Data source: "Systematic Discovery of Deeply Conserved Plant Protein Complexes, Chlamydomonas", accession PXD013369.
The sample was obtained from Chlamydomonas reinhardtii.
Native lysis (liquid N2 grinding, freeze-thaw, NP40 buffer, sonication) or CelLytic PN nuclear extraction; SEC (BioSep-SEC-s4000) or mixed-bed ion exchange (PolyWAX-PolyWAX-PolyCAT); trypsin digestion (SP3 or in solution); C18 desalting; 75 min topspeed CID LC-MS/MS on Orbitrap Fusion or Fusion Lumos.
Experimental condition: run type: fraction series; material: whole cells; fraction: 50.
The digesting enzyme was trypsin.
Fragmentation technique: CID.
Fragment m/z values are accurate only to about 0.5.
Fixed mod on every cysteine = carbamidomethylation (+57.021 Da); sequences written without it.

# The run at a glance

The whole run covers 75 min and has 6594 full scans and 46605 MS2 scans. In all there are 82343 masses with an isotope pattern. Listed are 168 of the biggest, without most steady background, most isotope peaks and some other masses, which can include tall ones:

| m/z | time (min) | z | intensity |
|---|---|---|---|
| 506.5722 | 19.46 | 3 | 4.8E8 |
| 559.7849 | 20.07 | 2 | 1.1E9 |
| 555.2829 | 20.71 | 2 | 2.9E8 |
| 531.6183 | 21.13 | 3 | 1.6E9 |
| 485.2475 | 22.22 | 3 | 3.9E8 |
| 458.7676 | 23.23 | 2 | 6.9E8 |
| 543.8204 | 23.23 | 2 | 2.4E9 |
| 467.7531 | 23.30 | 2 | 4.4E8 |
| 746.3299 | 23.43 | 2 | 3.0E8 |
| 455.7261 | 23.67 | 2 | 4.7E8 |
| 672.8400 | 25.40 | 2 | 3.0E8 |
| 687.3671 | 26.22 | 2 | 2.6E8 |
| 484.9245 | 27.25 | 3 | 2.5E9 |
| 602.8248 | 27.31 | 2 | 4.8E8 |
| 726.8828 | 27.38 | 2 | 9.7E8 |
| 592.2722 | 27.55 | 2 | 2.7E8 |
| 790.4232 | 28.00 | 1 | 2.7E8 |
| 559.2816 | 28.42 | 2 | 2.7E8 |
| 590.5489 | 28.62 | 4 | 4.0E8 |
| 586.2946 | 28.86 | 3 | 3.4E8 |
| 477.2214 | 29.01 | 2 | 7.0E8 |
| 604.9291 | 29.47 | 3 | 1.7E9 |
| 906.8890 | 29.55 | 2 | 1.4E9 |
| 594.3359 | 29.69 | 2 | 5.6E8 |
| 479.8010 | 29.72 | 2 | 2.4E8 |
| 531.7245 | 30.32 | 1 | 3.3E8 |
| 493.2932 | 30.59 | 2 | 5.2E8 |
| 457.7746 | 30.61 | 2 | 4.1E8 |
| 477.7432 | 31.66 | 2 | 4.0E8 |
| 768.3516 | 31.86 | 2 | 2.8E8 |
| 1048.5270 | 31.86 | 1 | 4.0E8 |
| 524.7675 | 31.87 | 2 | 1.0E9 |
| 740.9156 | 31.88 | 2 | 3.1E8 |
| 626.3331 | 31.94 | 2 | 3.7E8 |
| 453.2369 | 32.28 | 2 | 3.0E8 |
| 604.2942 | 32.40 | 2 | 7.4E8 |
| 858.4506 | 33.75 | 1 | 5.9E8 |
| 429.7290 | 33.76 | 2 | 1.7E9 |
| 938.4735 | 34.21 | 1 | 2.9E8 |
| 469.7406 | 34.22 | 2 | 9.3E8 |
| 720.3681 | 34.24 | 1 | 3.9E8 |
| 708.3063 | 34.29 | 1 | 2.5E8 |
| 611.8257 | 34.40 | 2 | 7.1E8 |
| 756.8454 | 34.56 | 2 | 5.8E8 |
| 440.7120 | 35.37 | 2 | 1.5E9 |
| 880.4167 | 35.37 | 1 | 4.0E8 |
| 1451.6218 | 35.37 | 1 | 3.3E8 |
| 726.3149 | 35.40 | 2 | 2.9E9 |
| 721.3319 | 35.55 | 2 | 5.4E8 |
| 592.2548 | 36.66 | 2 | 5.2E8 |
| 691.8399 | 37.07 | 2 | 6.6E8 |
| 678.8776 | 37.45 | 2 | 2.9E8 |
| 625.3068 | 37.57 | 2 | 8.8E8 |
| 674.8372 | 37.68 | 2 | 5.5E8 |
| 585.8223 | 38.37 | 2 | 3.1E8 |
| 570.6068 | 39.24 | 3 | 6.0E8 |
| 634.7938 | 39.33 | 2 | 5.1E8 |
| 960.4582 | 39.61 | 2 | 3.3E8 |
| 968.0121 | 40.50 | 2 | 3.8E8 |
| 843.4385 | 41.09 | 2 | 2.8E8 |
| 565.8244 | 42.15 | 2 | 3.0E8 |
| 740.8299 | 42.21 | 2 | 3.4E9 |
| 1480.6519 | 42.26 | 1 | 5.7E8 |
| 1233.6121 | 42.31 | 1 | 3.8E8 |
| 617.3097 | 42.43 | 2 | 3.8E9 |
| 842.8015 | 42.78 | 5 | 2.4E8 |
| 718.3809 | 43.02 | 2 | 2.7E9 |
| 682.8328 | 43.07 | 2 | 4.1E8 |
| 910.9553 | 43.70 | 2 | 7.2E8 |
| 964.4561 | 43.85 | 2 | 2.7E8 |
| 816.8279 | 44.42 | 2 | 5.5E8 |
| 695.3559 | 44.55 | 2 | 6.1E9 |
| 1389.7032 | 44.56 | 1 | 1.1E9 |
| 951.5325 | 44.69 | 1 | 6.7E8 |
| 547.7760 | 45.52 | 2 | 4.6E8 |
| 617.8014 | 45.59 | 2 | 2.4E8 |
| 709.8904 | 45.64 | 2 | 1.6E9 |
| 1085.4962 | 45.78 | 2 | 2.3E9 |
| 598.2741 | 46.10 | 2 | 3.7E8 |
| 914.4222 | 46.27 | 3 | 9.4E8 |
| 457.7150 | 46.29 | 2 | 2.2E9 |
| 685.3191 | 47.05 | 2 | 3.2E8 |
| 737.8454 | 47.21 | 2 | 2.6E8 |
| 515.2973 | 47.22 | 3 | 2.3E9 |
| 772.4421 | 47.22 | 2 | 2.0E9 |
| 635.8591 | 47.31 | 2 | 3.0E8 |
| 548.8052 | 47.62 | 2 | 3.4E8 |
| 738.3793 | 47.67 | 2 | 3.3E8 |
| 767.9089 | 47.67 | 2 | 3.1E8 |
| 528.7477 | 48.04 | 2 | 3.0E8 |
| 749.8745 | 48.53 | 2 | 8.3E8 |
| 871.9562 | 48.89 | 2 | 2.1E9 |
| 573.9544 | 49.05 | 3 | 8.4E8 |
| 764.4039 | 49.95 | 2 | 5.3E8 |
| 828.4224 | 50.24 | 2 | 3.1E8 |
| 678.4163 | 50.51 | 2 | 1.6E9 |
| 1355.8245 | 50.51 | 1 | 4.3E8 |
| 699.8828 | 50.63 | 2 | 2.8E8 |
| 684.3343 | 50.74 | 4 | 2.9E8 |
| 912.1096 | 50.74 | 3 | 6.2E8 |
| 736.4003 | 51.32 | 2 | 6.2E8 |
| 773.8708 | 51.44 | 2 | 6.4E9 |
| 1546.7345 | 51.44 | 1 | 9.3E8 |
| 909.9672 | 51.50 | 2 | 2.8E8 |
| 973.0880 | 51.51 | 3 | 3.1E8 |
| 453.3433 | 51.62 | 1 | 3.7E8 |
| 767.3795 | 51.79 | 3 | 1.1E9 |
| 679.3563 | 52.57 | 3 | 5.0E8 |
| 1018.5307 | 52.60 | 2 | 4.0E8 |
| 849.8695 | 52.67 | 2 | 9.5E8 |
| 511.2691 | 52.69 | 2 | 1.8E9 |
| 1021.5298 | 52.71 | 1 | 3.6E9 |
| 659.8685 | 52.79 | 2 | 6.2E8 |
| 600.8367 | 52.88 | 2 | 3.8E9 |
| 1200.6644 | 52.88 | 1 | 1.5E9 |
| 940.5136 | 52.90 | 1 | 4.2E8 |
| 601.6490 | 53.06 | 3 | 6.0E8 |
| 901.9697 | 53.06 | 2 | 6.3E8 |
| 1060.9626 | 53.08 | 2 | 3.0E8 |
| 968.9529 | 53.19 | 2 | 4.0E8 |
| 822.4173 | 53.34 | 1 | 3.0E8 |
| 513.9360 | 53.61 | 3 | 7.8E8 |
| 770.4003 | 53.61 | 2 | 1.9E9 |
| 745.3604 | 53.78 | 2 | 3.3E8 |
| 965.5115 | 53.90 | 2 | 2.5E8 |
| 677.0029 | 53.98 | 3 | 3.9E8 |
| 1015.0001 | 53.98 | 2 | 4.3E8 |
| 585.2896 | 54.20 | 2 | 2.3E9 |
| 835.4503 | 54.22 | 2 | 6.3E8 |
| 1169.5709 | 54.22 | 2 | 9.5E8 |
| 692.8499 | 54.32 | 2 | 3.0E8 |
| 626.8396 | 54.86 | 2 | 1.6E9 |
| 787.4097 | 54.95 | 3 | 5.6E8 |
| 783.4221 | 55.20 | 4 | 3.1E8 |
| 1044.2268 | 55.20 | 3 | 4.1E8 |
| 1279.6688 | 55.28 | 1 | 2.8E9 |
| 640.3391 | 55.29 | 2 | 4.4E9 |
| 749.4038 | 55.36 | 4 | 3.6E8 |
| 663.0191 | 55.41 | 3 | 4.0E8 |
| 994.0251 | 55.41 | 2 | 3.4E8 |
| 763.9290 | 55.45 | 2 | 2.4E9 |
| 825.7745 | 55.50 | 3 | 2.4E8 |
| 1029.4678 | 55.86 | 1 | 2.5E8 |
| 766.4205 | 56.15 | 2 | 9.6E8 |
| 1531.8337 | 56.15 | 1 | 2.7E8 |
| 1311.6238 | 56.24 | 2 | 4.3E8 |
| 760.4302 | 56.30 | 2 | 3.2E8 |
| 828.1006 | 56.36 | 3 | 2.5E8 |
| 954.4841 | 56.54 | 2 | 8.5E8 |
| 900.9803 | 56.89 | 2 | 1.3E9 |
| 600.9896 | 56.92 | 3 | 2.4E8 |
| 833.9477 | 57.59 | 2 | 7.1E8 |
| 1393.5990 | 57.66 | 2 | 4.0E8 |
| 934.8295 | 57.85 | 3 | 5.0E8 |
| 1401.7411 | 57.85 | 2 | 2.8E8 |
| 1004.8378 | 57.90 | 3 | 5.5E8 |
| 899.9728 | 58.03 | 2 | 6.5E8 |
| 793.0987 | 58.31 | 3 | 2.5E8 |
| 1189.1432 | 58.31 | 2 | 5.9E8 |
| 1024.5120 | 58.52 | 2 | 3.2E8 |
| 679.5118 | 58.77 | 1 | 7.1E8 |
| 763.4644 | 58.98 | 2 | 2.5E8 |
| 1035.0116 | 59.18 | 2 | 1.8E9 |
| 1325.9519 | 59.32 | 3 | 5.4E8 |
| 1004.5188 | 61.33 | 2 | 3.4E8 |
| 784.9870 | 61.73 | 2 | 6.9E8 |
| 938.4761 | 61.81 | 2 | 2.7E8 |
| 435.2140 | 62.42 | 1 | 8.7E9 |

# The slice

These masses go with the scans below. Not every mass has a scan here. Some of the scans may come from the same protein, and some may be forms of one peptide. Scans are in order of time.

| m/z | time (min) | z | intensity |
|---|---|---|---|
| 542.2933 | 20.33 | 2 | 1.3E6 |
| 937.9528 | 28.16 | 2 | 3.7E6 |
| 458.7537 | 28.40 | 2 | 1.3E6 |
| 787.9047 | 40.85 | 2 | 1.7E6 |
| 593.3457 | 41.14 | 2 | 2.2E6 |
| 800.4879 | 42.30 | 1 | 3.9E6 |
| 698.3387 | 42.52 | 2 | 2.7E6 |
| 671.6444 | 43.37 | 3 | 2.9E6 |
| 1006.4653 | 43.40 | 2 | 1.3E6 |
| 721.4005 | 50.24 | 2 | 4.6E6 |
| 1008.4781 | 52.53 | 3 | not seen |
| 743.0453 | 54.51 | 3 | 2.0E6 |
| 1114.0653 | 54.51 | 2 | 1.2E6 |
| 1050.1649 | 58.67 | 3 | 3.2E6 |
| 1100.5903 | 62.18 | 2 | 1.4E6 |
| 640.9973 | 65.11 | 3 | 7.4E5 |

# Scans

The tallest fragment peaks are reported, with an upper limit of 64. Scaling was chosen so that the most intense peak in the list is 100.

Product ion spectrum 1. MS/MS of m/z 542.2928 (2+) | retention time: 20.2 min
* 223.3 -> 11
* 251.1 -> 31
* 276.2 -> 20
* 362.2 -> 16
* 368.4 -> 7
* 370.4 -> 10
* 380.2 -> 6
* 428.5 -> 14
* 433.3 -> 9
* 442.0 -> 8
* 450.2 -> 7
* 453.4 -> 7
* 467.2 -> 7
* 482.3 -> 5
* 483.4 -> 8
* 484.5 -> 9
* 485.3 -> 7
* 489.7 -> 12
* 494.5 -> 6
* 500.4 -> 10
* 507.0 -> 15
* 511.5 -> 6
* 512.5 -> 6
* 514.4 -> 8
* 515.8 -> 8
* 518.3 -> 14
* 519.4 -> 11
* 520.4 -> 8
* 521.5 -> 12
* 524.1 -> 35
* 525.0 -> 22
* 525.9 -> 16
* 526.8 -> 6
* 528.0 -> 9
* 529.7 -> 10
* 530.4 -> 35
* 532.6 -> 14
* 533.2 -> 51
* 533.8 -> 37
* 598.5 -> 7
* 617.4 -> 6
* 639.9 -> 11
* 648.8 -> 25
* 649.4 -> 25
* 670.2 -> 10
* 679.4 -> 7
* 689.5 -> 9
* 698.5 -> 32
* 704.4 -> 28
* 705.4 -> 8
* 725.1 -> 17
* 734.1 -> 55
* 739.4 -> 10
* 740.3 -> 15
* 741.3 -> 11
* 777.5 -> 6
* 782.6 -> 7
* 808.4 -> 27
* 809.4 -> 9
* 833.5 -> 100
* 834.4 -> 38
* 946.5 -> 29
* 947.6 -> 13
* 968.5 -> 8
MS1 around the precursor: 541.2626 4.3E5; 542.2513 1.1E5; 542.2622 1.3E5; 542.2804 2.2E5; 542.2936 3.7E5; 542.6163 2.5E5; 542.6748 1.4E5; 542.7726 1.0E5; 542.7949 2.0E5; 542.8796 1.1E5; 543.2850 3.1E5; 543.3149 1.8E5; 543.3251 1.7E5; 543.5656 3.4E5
Fragment ions:
  251.1 b2
  276.2 y2
  362.2 b3-H2O
  380.2 b3
  450.2 b4-NH3
  467.2 b4
  518.3 y4
  533.2 parent-H2O(2+)
  617.4 y5
  679.4 b6
  704.4 y6
  705.4 y6 13C
  808.4 b7
  809.4 b7 13C
  833.5 y7
  834.4 y7 13C
  946.5 y8
  947.6 y8 13C
Sequence: HLESVIETR, probability 0.99

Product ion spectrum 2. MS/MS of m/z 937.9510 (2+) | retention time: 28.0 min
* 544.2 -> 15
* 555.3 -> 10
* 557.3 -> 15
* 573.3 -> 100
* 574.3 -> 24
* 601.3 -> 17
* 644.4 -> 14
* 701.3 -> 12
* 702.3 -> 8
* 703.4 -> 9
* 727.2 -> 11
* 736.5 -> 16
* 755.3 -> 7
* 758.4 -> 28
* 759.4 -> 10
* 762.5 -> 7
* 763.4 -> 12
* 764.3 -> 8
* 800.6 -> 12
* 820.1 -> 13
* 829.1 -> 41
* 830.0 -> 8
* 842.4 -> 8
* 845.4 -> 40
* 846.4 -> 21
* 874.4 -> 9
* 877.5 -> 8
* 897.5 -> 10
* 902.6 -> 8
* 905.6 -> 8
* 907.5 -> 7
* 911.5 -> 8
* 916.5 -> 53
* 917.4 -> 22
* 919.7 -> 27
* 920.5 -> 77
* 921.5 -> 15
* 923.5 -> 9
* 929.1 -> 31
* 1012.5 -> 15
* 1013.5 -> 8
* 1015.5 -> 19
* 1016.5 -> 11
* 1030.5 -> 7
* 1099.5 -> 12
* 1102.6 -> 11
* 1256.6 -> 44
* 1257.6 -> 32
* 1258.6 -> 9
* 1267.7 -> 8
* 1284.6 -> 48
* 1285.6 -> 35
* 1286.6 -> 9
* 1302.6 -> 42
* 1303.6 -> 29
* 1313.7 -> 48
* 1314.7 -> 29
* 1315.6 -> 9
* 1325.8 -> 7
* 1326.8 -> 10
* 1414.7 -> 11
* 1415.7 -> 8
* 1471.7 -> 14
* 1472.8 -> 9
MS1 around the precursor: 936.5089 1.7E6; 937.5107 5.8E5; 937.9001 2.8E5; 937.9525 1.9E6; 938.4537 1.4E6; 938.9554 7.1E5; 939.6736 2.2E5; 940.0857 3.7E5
Fragment ions:
  544.2 b7-H2O
  555.3 y7-H2O
  573.3 y7
  574.3 y7 13C
  601.3 b8-H2O
  644.4 y8
  701.3 y9
  736.5 y19(2+)
  755.3 b10-H2O
  758.4 y10
  759.4 y10 13C
  800.6 y21(2+)
  829.1 y22(2+)
  842.4 b11-H2O
  845.4 y11
  846.4 y11 13C
  902.6 y23(2+)
  916.5 y12
  917.4 y12 13C
  929.1 parent-H2O(2+)
  1012.5 b13-H2O
  1013.5 b13-H2O 13C
  1015.5 y13
  1016.5 y13 13C
  1030.5 b13
  1099.5 b14-H2O
  1102.6 y14
  1256.6 y16
  1257.6 y16 13C
  1284.6 b17-H2O
  1285.6 b17-H2O 13C
  1302.6 b17
  1303.6 b17 13C
  1313.7 y17
  1314.7 y17 13C
  1414.7 y18
  1415.7 y18 13C
  1471.7 y19
  1472.8 y19 13C
Sequence: AFGGAGTGPGSVASGGAPGSGGAK, probability 0.99

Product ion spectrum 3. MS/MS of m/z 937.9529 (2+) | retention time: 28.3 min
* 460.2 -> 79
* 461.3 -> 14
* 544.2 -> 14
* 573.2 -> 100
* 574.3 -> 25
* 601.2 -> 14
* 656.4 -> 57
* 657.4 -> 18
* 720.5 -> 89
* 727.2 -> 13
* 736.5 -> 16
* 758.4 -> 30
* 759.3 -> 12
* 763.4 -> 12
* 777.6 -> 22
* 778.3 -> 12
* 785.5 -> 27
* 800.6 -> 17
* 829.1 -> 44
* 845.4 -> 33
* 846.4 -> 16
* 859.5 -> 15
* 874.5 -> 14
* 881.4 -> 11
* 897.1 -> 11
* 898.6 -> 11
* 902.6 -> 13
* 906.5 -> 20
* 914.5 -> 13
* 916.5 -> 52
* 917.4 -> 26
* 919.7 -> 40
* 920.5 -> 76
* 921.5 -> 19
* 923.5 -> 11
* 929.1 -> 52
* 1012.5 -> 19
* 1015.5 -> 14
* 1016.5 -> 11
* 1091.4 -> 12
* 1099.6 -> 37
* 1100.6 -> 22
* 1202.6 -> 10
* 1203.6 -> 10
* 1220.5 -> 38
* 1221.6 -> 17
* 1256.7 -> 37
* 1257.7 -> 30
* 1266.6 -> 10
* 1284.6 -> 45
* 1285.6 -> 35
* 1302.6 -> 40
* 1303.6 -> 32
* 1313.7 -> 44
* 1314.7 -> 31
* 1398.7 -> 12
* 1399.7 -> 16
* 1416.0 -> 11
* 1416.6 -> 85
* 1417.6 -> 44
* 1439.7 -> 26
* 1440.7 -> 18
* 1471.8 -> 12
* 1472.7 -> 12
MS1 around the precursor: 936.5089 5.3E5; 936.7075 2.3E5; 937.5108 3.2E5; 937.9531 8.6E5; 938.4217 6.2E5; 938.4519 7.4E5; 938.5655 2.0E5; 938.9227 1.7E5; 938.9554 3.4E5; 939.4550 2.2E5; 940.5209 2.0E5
Same precursor as scan 2 and at about the same time. The peaks in common include that scan's y13, y16, y17, y19, y19(2+), y21(2+), y22(2+) and y23(2+).
Fragment ions:
  461.3 b6
  544.2 b7-H2O
  573.2 y7
  574.3 y7 13C
  601.2 b8-H2O
  736.5 y19(2+)
  758.4 y10
  759.3 y10 13C
  800.6 y21(2+)
  829.1 y22(2+)
  845.4 y11
  846.4 y11 13C
  902.6 y23(2+)
  916.5 y12
  917.4 y12 13C
  929.1 parent-H2O(2+)
  1012.5 b13-H2O
  1015.5 y13
  1016.5 y13 13C
  1099.6 b14-H2O
  1100.6 b14-H2O 13C
  1256.7 y16
  1257.7 y16 13C
  1284.6 b17-H2O
  1285.6 b17-H2O 13C
  1302.6 b17
  1303.6 b17 13C
  1313.7 y17
  1314.7 y17 13C
  1399.7 b18
  1471.8 y19
  1472.7 y19 13C
Sequence: AFGGAGTGPGSVASGGAPGSGGAK, probability 0.99

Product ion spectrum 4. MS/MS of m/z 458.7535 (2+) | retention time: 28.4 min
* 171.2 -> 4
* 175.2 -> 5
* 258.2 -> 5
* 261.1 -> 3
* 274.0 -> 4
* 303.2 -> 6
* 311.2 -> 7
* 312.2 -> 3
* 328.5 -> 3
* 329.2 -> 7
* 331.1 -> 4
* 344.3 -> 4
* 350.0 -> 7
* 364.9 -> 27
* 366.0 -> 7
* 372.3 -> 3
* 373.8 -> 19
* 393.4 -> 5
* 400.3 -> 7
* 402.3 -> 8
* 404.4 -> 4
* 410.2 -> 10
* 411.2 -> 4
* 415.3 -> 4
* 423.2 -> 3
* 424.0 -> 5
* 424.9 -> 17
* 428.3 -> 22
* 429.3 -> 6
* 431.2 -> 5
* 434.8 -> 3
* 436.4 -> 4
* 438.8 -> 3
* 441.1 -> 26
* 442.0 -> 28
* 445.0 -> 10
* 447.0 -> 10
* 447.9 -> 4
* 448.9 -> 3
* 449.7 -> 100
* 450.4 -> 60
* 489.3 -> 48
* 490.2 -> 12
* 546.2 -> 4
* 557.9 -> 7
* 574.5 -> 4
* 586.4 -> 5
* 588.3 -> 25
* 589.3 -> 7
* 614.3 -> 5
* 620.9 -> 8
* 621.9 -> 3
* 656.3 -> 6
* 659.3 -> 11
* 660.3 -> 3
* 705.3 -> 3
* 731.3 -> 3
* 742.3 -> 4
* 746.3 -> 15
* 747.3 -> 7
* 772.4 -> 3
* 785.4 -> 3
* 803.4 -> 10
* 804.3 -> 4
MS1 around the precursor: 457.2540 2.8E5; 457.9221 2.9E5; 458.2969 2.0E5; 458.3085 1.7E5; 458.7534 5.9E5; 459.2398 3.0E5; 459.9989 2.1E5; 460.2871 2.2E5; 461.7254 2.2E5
Fragment ions:
  171.2 b2
  175.2 y1
  258.2 b3
  303.2 y2
  311.2 b4-H2O
  329.2 b4
  364.9 y6-H2O(2+)
  373.8 y6(2+)
  400.3 a5
  410.2 b5-H2O
  428.3 b5
  429.3 b5 13C
  449.7 parent-H2O(2+)
  489.3 y3
  490.2 y3 13C
  586.4 a6
  588.3 y4
  589.3 y4 13C
  614.3 b6
  659.3 y5
  660.3 y5 13C
  742.3 b7
  746.3 y6
  747.3 y6 13C
  803.4 y7
  804.3 y7 13C
Sequence: LGSAVWQR, probability 0.99

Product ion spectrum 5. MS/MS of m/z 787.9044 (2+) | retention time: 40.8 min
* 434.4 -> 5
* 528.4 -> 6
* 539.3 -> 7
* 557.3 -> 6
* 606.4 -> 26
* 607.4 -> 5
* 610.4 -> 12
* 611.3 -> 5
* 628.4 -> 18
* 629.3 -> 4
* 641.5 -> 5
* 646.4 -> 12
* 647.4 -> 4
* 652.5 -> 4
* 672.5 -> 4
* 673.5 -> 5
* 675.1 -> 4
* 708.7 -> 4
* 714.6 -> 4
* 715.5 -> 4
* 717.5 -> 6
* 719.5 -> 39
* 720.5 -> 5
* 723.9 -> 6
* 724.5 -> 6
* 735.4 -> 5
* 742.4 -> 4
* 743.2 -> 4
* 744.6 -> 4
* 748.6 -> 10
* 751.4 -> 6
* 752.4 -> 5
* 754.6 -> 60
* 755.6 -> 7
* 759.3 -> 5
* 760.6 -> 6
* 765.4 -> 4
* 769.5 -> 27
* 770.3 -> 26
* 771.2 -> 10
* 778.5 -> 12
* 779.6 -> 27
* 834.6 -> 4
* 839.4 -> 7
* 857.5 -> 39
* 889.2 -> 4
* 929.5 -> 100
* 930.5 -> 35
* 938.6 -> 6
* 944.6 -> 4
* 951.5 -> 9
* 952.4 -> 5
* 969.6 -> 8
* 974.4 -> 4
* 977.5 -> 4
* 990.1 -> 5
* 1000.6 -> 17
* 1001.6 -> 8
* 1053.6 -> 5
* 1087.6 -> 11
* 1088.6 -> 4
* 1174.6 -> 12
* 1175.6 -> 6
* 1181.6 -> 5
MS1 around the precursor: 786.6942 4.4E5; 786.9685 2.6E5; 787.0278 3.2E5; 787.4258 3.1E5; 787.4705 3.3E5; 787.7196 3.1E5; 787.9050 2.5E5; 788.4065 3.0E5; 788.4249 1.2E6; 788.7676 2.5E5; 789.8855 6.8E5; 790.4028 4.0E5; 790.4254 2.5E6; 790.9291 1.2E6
Fragment ions:
  434.4 y4
  557.3 b6-H2O
  606.4 y6
  607.4 y6 13C
  628.4 b7-H2O
  629.3 b7-H2O 13C
  646.4 b7
  647.4 b7 13C
  719.5 y7
  720.5 y7 13C
  929.5 y9
  930.5 y9 13C
  951.5 b10-H2O
  952.4 b10-H2O 13C
  969.6 b10
  1000.6 y10
  1001.6 y10 13C
  1087.6 y11
  1088.6 y11 13C
  1174.6 y12
  1175.6 y12 13C
Sequence: ASIESSAPLLGDTGTR, probability 0.99

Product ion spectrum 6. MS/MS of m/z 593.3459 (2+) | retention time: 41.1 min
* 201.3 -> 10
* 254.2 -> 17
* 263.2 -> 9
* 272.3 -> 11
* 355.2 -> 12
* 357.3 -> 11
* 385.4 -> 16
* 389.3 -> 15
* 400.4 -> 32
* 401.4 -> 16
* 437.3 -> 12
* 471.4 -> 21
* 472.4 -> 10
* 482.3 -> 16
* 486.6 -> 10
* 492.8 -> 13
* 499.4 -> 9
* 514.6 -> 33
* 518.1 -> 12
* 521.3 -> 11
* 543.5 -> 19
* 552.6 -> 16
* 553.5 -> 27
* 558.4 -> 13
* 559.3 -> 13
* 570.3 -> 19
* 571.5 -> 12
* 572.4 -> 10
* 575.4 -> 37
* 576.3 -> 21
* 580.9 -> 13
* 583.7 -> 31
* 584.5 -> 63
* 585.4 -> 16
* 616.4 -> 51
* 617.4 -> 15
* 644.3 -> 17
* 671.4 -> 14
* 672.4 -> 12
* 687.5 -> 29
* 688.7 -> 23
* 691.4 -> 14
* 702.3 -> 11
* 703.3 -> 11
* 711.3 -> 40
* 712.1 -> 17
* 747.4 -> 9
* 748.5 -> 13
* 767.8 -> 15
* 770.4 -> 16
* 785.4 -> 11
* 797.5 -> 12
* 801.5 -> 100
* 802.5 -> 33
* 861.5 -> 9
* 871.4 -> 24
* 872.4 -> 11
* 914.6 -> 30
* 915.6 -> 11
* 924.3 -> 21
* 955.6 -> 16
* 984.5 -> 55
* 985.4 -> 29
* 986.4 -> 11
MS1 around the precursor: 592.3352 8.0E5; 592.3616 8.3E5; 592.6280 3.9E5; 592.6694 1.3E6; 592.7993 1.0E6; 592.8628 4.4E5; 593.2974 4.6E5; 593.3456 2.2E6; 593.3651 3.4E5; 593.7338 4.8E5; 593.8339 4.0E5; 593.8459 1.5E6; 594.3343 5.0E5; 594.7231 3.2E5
Fragment ions:
  254.2 b3-H2O
  272.3 b3
  357.3 a4
  385.4 b4
  389.3 y3
  471.4 a5
  482.3 b5-NH3
  499.4 b5
  514.6 y10(2+)
  559.3 y5
  570.3 b6
  584.5 parent-H2O(2+)
  616.4 y6
  617.4 y6 13C
  687.5 y7
  797.5 b9
  801.5 y8
  802.5 y8 13C
  914.6 y9
  915.6 y9 13C
Sequence: ASLINAGGIIEK, probability 0.99

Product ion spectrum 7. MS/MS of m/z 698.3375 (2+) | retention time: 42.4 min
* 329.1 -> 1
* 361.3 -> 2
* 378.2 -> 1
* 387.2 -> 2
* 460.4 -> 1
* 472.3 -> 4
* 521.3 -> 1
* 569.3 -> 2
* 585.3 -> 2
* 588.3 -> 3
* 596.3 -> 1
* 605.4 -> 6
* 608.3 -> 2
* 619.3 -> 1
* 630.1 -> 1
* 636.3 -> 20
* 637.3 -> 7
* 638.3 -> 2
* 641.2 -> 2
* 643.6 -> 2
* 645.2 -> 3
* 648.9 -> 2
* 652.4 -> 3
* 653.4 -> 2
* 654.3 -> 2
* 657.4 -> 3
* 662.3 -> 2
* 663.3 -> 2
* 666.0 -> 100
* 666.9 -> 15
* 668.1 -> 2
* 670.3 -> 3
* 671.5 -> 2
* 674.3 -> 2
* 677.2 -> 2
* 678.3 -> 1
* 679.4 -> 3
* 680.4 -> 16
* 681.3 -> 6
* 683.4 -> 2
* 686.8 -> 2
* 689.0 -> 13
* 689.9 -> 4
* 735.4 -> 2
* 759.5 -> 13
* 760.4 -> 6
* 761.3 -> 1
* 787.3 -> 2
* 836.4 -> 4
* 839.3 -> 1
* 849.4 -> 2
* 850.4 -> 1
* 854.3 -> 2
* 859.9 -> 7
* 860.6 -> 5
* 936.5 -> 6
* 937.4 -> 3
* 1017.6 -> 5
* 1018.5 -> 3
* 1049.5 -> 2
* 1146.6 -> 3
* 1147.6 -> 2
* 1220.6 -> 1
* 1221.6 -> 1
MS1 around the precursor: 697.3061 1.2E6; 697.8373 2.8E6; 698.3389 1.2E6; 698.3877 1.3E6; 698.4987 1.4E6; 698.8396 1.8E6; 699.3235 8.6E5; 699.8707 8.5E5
Fragment ions:
  588.3 y5
  605.4 y10(2+)
  689.0 parent-H2O(2+)
  735.4 y6
  849.4 y7
  850.4 y7 13C
  936.5 y8
  937.4 y8 13C
  1017.6 b9-H2O
  1146.6 b10-H2O
  1147.6 b10-H2O 13C
Sequence: VSCLSNFNLEGR, probability 0.90

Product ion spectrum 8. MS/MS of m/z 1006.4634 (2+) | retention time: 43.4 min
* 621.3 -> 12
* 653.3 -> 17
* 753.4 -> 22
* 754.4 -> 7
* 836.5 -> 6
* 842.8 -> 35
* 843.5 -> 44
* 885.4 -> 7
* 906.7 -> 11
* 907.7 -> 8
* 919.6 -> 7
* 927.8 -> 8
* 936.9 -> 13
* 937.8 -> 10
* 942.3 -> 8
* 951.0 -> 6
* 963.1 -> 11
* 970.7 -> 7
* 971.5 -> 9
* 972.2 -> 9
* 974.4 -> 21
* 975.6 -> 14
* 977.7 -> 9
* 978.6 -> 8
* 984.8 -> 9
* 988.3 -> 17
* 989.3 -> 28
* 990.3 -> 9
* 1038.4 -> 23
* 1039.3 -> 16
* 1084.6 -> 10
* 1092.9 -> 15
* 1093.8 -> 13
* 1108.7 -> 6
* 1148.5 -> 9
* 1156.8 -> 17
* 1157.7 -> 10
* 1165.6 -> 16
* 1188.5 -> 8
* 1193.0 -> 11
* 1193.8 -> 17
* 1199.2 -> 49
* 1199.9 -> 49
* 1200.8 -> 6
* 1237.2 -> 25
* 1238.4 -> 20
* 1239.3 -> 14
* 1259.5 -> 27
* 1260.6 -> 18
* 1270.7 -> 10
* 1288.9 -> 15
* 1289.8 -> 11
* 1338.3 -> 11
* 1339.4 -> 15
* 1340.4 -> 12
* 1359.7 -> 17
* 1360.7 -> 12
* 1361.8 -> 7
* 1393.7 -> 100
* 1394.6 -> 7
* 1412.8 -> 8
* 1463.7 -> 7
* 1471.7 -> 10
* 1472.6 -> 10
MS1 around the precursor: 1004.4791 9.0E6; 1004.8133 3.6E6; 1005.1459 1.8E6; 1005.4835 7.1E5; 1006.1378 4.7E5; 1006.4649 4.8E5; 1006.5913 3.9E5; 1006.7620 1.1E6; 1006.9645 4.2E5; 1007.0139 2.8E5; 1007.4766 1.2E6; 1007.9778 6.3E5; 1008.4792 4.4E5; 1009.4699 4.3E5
Fragment ions:
  621.3 b6-NH3
  653.3 y5
  753.4 b7
  754.4 b7 13C
  842.8 y14(2+)
  919.6 b16(2+)
  1188.5 y9
  1259.5 y10
  1260.6 y10 13C
  1359.7 b12
  1360.7 b12 13C
  1471.7 y12
  1472.6 y12 13C
Sequence: VLDGRPDAWYADEEYGR, probability 0.90

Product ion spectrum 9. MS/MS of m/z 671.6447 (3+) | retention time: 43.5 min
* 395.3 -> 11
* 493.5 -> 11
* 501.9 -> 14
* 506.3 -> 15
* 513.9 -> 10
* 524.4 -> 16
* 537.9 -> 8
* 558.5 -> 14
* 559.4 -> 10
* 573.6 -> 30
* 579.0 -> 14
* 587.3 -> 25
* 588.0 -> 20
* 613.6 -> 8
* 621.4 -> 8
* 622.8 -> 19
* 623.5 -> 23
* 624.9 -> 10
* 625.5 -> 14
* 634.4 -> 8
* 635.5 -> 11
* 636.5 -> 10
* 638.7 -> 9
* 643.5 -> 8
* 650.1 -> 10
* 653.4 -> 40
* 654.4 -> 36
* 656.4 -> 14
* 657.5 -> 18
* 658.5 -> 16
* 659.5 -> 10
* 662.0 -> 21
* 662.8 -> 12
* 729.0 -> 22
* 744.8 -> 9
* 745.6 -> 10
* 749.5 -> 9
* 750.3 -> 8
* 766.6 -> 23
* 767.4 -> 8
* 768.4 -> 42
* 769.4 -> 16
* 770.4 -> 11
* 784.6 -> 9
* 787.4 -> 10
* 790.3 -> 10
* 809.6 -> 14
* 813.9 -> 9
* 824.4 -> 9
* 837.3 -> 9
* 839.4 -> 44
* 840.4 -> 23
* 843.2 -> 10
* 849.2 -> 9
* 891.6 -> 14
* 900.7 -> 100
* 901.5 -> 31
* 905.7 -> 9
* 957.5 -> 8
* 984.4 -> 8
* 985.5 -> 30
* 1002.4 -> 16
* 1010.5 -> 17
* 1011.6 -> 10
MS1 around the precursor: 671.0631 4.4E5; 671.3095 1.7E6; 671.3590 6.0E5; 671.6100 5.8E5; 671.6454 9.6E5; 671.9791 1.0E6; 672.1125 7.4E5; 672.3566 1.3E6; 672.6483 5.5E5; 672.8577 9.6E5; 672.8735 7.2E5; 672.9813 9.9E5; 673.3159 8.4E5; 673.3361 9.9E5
Fragment ions:
  395.3 y3
  501.9 y8(2+)
  524.4 y4 or b5-NH3
  587.3 b10(2+)
  622.8 b11(2+)
  653.4 y5
  744.8 b13(2+)
  768.4 y6
  769.4 y6 13C
  809.6 b14(2+)
  824.4 b8
  839.4 y7
  840.4 y7 13C
  843.2 y14(2+)
  900.7 y15(2+)
  984.4 y8-H2O
  1002.4 y8
  1010.5 b9
  1011.6 b9 13C
Sequence: VLDGRPDAWYADEEYGR selected as M+1, probability 0.99

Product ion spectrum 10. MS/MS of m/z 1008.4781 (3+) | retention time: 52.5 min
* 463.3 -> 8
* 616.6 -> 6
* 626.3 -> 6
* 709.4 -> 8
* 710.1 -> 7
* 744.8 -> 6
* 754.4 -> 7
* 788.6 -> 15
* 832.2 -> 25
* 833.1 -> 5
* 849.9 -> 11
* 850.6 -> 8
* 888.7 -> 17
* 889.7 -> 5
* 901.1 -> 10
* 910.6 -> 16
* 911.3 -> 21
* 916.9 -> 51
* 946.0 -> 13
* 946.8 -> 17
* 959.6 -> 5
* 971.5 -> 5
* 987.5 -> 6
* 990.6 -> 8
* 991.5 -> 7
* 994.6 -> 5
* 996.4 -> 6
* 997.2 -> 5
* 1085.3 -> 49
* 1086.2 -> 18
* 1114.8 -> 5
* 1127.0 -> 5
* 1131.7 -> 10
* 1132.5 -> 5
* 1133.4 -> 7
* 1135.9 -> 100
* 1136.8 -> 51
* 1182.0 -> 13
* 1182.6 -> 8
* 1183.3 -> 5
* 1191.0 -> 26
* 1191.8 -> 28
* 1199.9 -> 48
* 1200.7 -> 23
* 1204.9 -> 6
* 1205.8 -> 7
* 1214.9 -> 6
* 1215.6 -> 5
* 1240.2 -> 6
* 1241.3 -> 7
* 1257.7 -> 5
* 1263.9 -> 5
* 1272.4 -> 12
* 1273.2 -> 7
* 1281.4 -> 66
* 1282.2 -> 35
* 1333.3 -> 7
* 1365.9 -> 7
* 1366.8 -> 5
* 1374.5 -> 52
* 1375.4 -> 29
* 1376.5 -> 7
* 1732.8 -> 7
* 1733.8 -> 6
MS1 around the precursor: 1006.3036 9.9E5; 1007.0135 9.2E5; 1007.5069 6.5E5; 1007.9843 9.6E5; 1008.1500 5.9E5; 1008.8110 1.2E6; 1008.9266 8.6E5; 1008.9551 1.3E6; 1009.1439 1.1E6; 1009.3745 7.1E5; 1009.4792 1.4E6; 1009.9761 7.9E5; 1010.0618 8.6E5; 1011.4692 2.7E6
Fragment ions:
  463.3 b3
  616.6 y12(2+)
  626.3 b4
  709.4 y14(2+)
  744.8 y15(2+)
  754.4 b5
  788.6 y16(2+)
  832.2 y17(2+) or b14(2+)
  888.7 y18(2+)
  910.6 y25-H2O(3+)
  946.0 y19(2+)
  990.6 a7
  994.6 y20-H2O(2+)
  1085.3 y21(2+)
  1133.4 b8
  1135.9 y22(2+)
  1191.0 y23-H2O(2+) or y23-NH3(2+)
  1199.9 y23(2+)
  1272.4 y24-H2O(2+)
  1281.4 y24(2+)
  1374.5 y25(2+)
Sequence: IYWYQTYDDLSSAGEGGYRPALGADVR, probability 0.99

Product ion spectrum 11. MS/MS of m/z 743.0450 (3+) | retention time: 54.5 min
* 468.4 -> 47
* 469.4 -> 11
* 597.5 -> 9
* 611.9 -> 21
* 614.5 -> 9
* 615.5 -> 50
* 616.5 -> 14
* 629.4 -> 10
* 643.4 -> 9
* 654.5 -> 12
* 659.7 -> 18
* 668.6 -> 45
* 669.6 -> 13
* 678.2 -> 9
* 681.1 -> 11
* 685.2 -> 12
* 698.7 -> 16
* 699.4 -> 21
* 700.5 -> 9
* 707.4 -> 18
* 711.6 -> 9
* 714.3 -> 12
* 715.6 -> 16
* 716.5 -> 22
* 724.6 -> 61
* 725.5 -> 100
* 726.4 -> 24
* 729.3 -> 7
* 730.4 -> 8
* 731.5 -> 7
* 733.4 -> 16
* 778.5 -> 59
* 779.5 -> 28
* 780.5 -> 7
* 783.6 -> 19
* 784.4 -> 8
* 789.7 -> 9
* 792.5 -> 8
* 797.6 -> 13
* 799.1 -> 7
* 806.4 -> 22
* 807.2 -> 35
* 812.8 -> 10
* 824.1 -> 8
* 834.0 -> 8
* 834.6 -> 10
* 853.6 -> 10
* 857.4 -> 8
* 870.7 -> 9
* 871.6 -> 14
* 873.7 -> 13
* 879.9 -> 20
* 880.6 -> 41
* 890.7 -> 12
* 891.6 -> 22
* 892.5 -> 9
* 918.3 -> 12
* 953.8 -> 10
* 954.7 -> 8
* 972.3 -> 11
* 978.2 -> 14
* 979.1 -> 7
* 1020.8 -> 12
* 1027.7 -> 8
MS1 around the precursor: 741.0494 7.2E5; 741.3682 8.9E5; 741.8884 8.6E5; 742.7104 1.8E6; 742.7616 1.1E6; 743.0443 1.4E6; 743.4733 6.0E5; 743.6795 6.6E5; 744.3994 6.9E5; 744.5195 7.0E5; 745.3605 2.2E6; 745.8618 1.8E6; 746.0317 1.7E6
Fragment ions:
  468.4 y4
  469.4 y4 13C
  597.5 y5-H2O
  611.9 b11(2+)
  615.5 y5
  616.5 y5 13C
  668.6 b12(2+)
  724.6 b13(2+)
  778.5 y6
  779.5 y6 13C
  806.4 b14(2+)
  891.6 y7
  892.5 y7 13C
  978.2 b17(2+)
Sequence: LTNDPSHDINDLLYFPVPR selected as M+1, probability 0.90

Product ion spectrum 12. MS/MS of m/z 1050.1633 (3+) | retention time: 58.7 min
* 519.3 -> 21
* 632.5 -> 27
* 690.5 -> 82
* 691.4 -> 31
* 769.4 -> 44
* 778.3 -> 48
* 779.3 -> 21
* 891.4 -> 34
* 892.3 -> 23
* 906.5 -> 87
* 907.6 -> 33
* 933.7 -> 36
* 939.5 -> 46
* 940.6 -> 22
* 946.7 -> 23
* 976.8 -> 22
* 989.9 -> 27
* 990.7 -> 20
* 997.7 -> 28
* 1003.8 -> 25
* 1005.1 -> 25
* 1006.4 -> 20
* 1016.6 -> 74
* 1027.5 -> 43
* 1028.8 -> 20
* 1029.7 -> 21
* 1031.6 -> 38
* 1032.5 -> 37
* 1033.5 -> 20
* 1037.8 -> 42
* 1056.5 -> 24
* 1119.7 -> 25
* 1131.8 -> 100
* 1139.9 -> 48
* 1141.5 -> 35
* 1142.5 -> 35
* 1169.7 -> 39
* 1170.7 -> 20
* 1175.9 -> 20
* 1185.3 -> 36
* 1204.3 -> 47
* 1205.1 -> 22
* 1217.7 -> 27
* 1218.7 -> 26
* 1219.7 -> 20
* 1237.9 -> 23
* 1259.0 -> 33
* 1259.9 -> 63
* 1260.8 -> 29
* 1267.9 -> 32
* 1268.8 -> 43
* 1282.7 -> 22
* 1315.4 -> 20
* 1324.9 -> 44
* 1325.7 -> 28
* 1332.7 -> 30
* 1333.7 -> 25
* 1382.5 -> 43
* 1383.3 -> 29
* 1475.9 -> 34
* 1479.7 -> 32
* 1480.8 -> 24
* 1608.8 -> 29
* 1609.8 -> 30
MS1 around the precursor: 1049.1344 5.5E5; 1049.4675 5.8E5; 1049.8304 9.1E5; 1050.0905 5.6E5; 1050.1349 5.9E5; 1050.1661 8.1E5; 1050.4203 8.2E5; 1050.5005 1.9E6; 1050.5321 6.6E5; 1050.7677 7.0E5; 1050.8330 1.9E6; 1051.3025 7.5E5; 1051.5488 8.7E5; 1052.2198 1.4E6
Fragment ions:
  519.3 y5
  632.5 y6
  769.4 y7
  933.7 y17(2+)
  939.5 y9
  940.6 y9 13C
  989.9 y18(2+)
  1016.6 y28(3+)
  1056.5 b10
  1139.9 y21(2+)
  1169.7 b11
  1170.7 b11 13C
  1204.3 y22(2+)
  1217.7 y11
  1218.7 y11 13C
  1259.0 b23(2+)
  1267.9 y23(2+)
  1282.7 b12
  1315.4 b24(2+)
  1324.9 y24(2+)
  1332.7 y12
  1333.7 y12 13C
  1382.5 y25(2+)
  1479.7 y13
  1480.8 y13 13C
  1608.8 y14
  1609.8 y14 13C
Sequence: TPGEDIQEADIISAVEFDYDGLHLATGDR selected as M+1, probability 0.99

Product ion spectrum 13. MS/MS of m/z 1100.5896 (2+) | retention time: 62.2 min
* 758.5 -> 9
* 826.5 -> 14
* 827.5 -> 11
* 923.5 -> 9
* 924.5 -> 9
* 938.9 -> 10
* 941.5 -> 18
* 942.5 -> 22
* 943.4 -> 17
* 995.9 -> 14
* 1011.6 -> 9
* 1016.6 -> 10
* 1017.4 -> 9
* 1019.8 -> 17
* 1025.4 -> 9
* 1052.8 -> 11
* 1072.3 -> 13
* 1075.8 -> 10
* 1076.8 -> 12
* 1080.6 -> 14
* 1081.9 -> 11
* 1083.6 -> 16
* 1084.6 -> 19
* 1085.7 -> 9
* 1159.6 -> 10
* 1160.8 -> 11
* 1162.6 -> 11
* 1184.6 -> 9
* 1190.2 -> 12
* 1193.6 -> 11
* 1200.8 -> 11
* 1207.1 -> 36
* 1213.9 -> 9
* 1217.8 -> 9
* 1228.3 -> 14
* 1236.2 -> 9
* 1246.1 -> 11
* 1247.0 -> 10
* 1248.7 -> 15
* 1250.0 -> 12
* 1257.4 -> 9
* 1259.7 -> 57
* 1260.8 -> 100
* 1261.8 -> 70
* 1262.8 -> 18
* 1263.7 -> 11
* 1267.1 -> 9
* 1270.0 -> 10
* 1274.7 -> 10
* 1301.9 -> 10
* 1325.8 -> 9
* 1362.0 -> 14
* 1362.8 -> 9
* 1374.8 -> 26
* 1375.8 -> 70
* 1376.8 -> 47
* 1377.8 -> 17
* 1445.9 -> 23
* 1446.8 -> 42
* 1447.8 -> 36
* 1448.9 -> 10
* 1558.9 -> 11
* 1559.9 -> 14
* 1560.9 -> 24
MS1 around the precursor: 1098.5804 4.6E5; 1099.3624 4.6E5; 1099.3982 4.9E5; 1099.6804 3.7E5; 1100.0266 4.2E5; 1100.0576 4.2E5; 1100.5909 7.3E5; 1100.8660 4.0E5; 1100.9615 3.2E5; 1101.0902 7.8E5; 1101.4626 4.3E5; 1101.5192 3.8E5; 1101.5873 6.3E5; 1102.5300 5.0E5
Fragment ions:
  758.5 y7
  826.5 b7
  923.5 b8-H2O
  941.5 b8
  1162.6 y11
  1259.7 y12
  1374.8 y13
  1445.9 y14
  1558.9 y15
Sequence: VFMTYLADPFSAVQVLATVK, probability 0.80

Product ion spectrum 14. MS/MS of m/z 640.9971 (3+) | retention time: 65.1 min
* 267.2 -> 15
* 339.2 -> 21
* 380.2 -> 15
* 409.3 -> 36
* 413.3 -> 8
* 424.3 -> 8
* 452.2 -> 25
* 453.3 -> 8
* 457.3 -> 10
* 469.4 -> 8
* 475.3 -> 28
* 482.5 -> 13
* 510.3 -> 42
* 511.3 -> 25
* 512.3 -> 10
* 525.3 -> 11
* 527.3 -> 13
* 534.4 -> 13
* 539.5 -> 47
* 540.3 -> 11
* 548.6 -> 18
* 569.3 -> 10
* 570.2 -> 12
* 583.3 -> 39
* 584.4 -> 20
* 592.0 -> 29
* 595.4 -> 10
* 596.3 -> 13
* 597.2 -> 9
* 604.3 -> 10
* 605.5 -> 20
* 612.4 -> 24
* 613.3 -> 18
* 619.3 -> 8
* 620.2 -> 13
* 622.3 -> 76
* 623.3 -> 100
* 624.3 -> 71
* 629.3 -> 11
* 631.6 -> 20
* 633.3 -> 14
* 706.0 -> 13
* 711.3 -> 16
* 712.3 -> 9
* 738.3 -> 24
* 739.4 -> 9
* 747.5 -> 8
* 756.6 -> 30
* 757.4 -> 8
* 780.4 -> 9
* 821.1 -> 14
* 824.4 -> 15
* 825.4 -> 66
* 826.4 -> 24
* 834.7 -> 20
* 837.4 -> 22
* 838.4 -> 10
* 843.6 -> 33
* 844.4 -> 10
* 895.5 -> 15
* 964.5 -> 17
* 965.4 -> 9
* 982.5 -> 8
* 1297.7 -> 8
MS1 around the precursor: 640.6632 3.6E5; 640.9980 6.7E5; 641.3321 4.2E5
Fragment ions:
  409.3 y3
  510.3 y4
  539.5 b10-H2O(2+)
  548.6 b10(2+) or y10(2+)
  592.0 b11(2+)
  605.5 y11(2+)
  623.3 y5
  706.0 b13(2+)
  711.3 b6
  712.3 b6 13C
  738.3 y6
  739.4 y6 13C
  747.5 b14-H2O(2+)
  756.6 b14(2+)
  821.1 b15-H2O(2+)
  824.4 b7
  825.4 y7
  826.4 y7 13C
  843.6 y15(2+)
  895.5 b8
  964.5 b9-H2O
  965.4 b9-H2O 13C
  982.5 b9
  1297.7 b12
Sequence: SFFSEIIASISDITFSR selected as M+1, probability 0.99

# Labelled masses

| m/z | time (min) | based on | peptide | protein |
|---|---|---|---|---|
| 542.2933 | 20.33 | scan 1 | HLESVIETR | Lipoxygenase (A0A2K3D2I6) |
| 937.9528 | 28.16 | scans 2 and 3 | AFGGAGTGPGSVASGGAPGSGGAK | Sfi1 spindle body domain-containing protein (A0A2K3DTQ9) |
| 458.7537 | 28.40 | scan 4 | LGSAVWQR | Lipoxygenase (A0A2K3D2I6) |
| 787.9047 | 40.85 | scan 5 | ASIESSAPLLGDTGTR | Lipoxygenase (A0A2K3D2I6) |
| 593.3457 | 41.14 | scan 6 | ASLINAGGIIEK | Lipoxygenase (A0A2K3D2I6) |
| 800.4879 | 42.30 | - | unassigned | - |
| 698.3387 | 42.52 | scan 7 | VSCLSNFNLEGR | Serine/threonine-protein phosphatase 2A 55 kDa regulatory subunit B (A8JCR1) |
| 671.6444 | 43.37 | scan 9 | VLDGRPDAWYADEEYGR selected as M+1 | Lipoxygenase (A0A2K3D2I6) |
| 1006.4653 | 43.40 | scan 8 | VLDGRPDAWYADEEYGR | Lipoxygenase (A0A2K3D2I6) |
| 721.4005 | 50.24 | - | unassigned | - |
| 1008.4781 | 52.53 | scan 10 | IYWYQTYDDLSSAGEGGYRPALGADVR | Lipoxygenase (A0A2K3D2I6) |
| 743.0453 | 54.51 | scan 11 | LTNDPSHDINDLLYFPVPR selected as M+1 | Lipoxygenase (A0A2K3D2I6) |
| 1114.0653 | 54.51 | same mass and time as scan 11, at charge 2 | LTNDPSHDINDLLYFPVPR selected as M+1 | Lipoxygenase (A0A2K3D2I6) |
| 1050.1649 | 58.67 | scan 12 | TPGEDIQEADIISAVEFDYDGLHLATGDR selected as M+1 | Serine/threonine-protein phosphatase 2A 55 kDa regulatory subunit B (A8JCR1) |
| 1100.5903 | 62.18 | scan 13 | VFMTYLADPFSAVQVLATVK (uncertain) | Lipoxygenase (A0A2K3D2I6), if the peptide is right |
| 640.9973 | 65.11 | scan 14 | SFFSEIIASISDITFSR selected as M+1 | Serine/threonine-protein phosphatase 2A 55 kDa regulatory subunit B (A8JCR1) |

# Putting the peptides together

- Scans 1, 4, 5, 6, 8, 9, 10 and 11: 7 peptides of Lipoxygenase (CHLRE_12g512300v5, A0A2K3D2I6). These scans cover residues 92-107, 263-289, 526-569, 789-800 and 1043-1051 of its 1095 residues. Scan 13 may belong here too.
- Scans 7, 12 and 14: 3 peptides of Serine/threonine-protein phosphatase 2A 55 kDa regulatory subunit B (CHLRE_01g055420v5, A8JCR1). These scans cover residues 19-47, 140-151 and 305-321 of its 478 residues.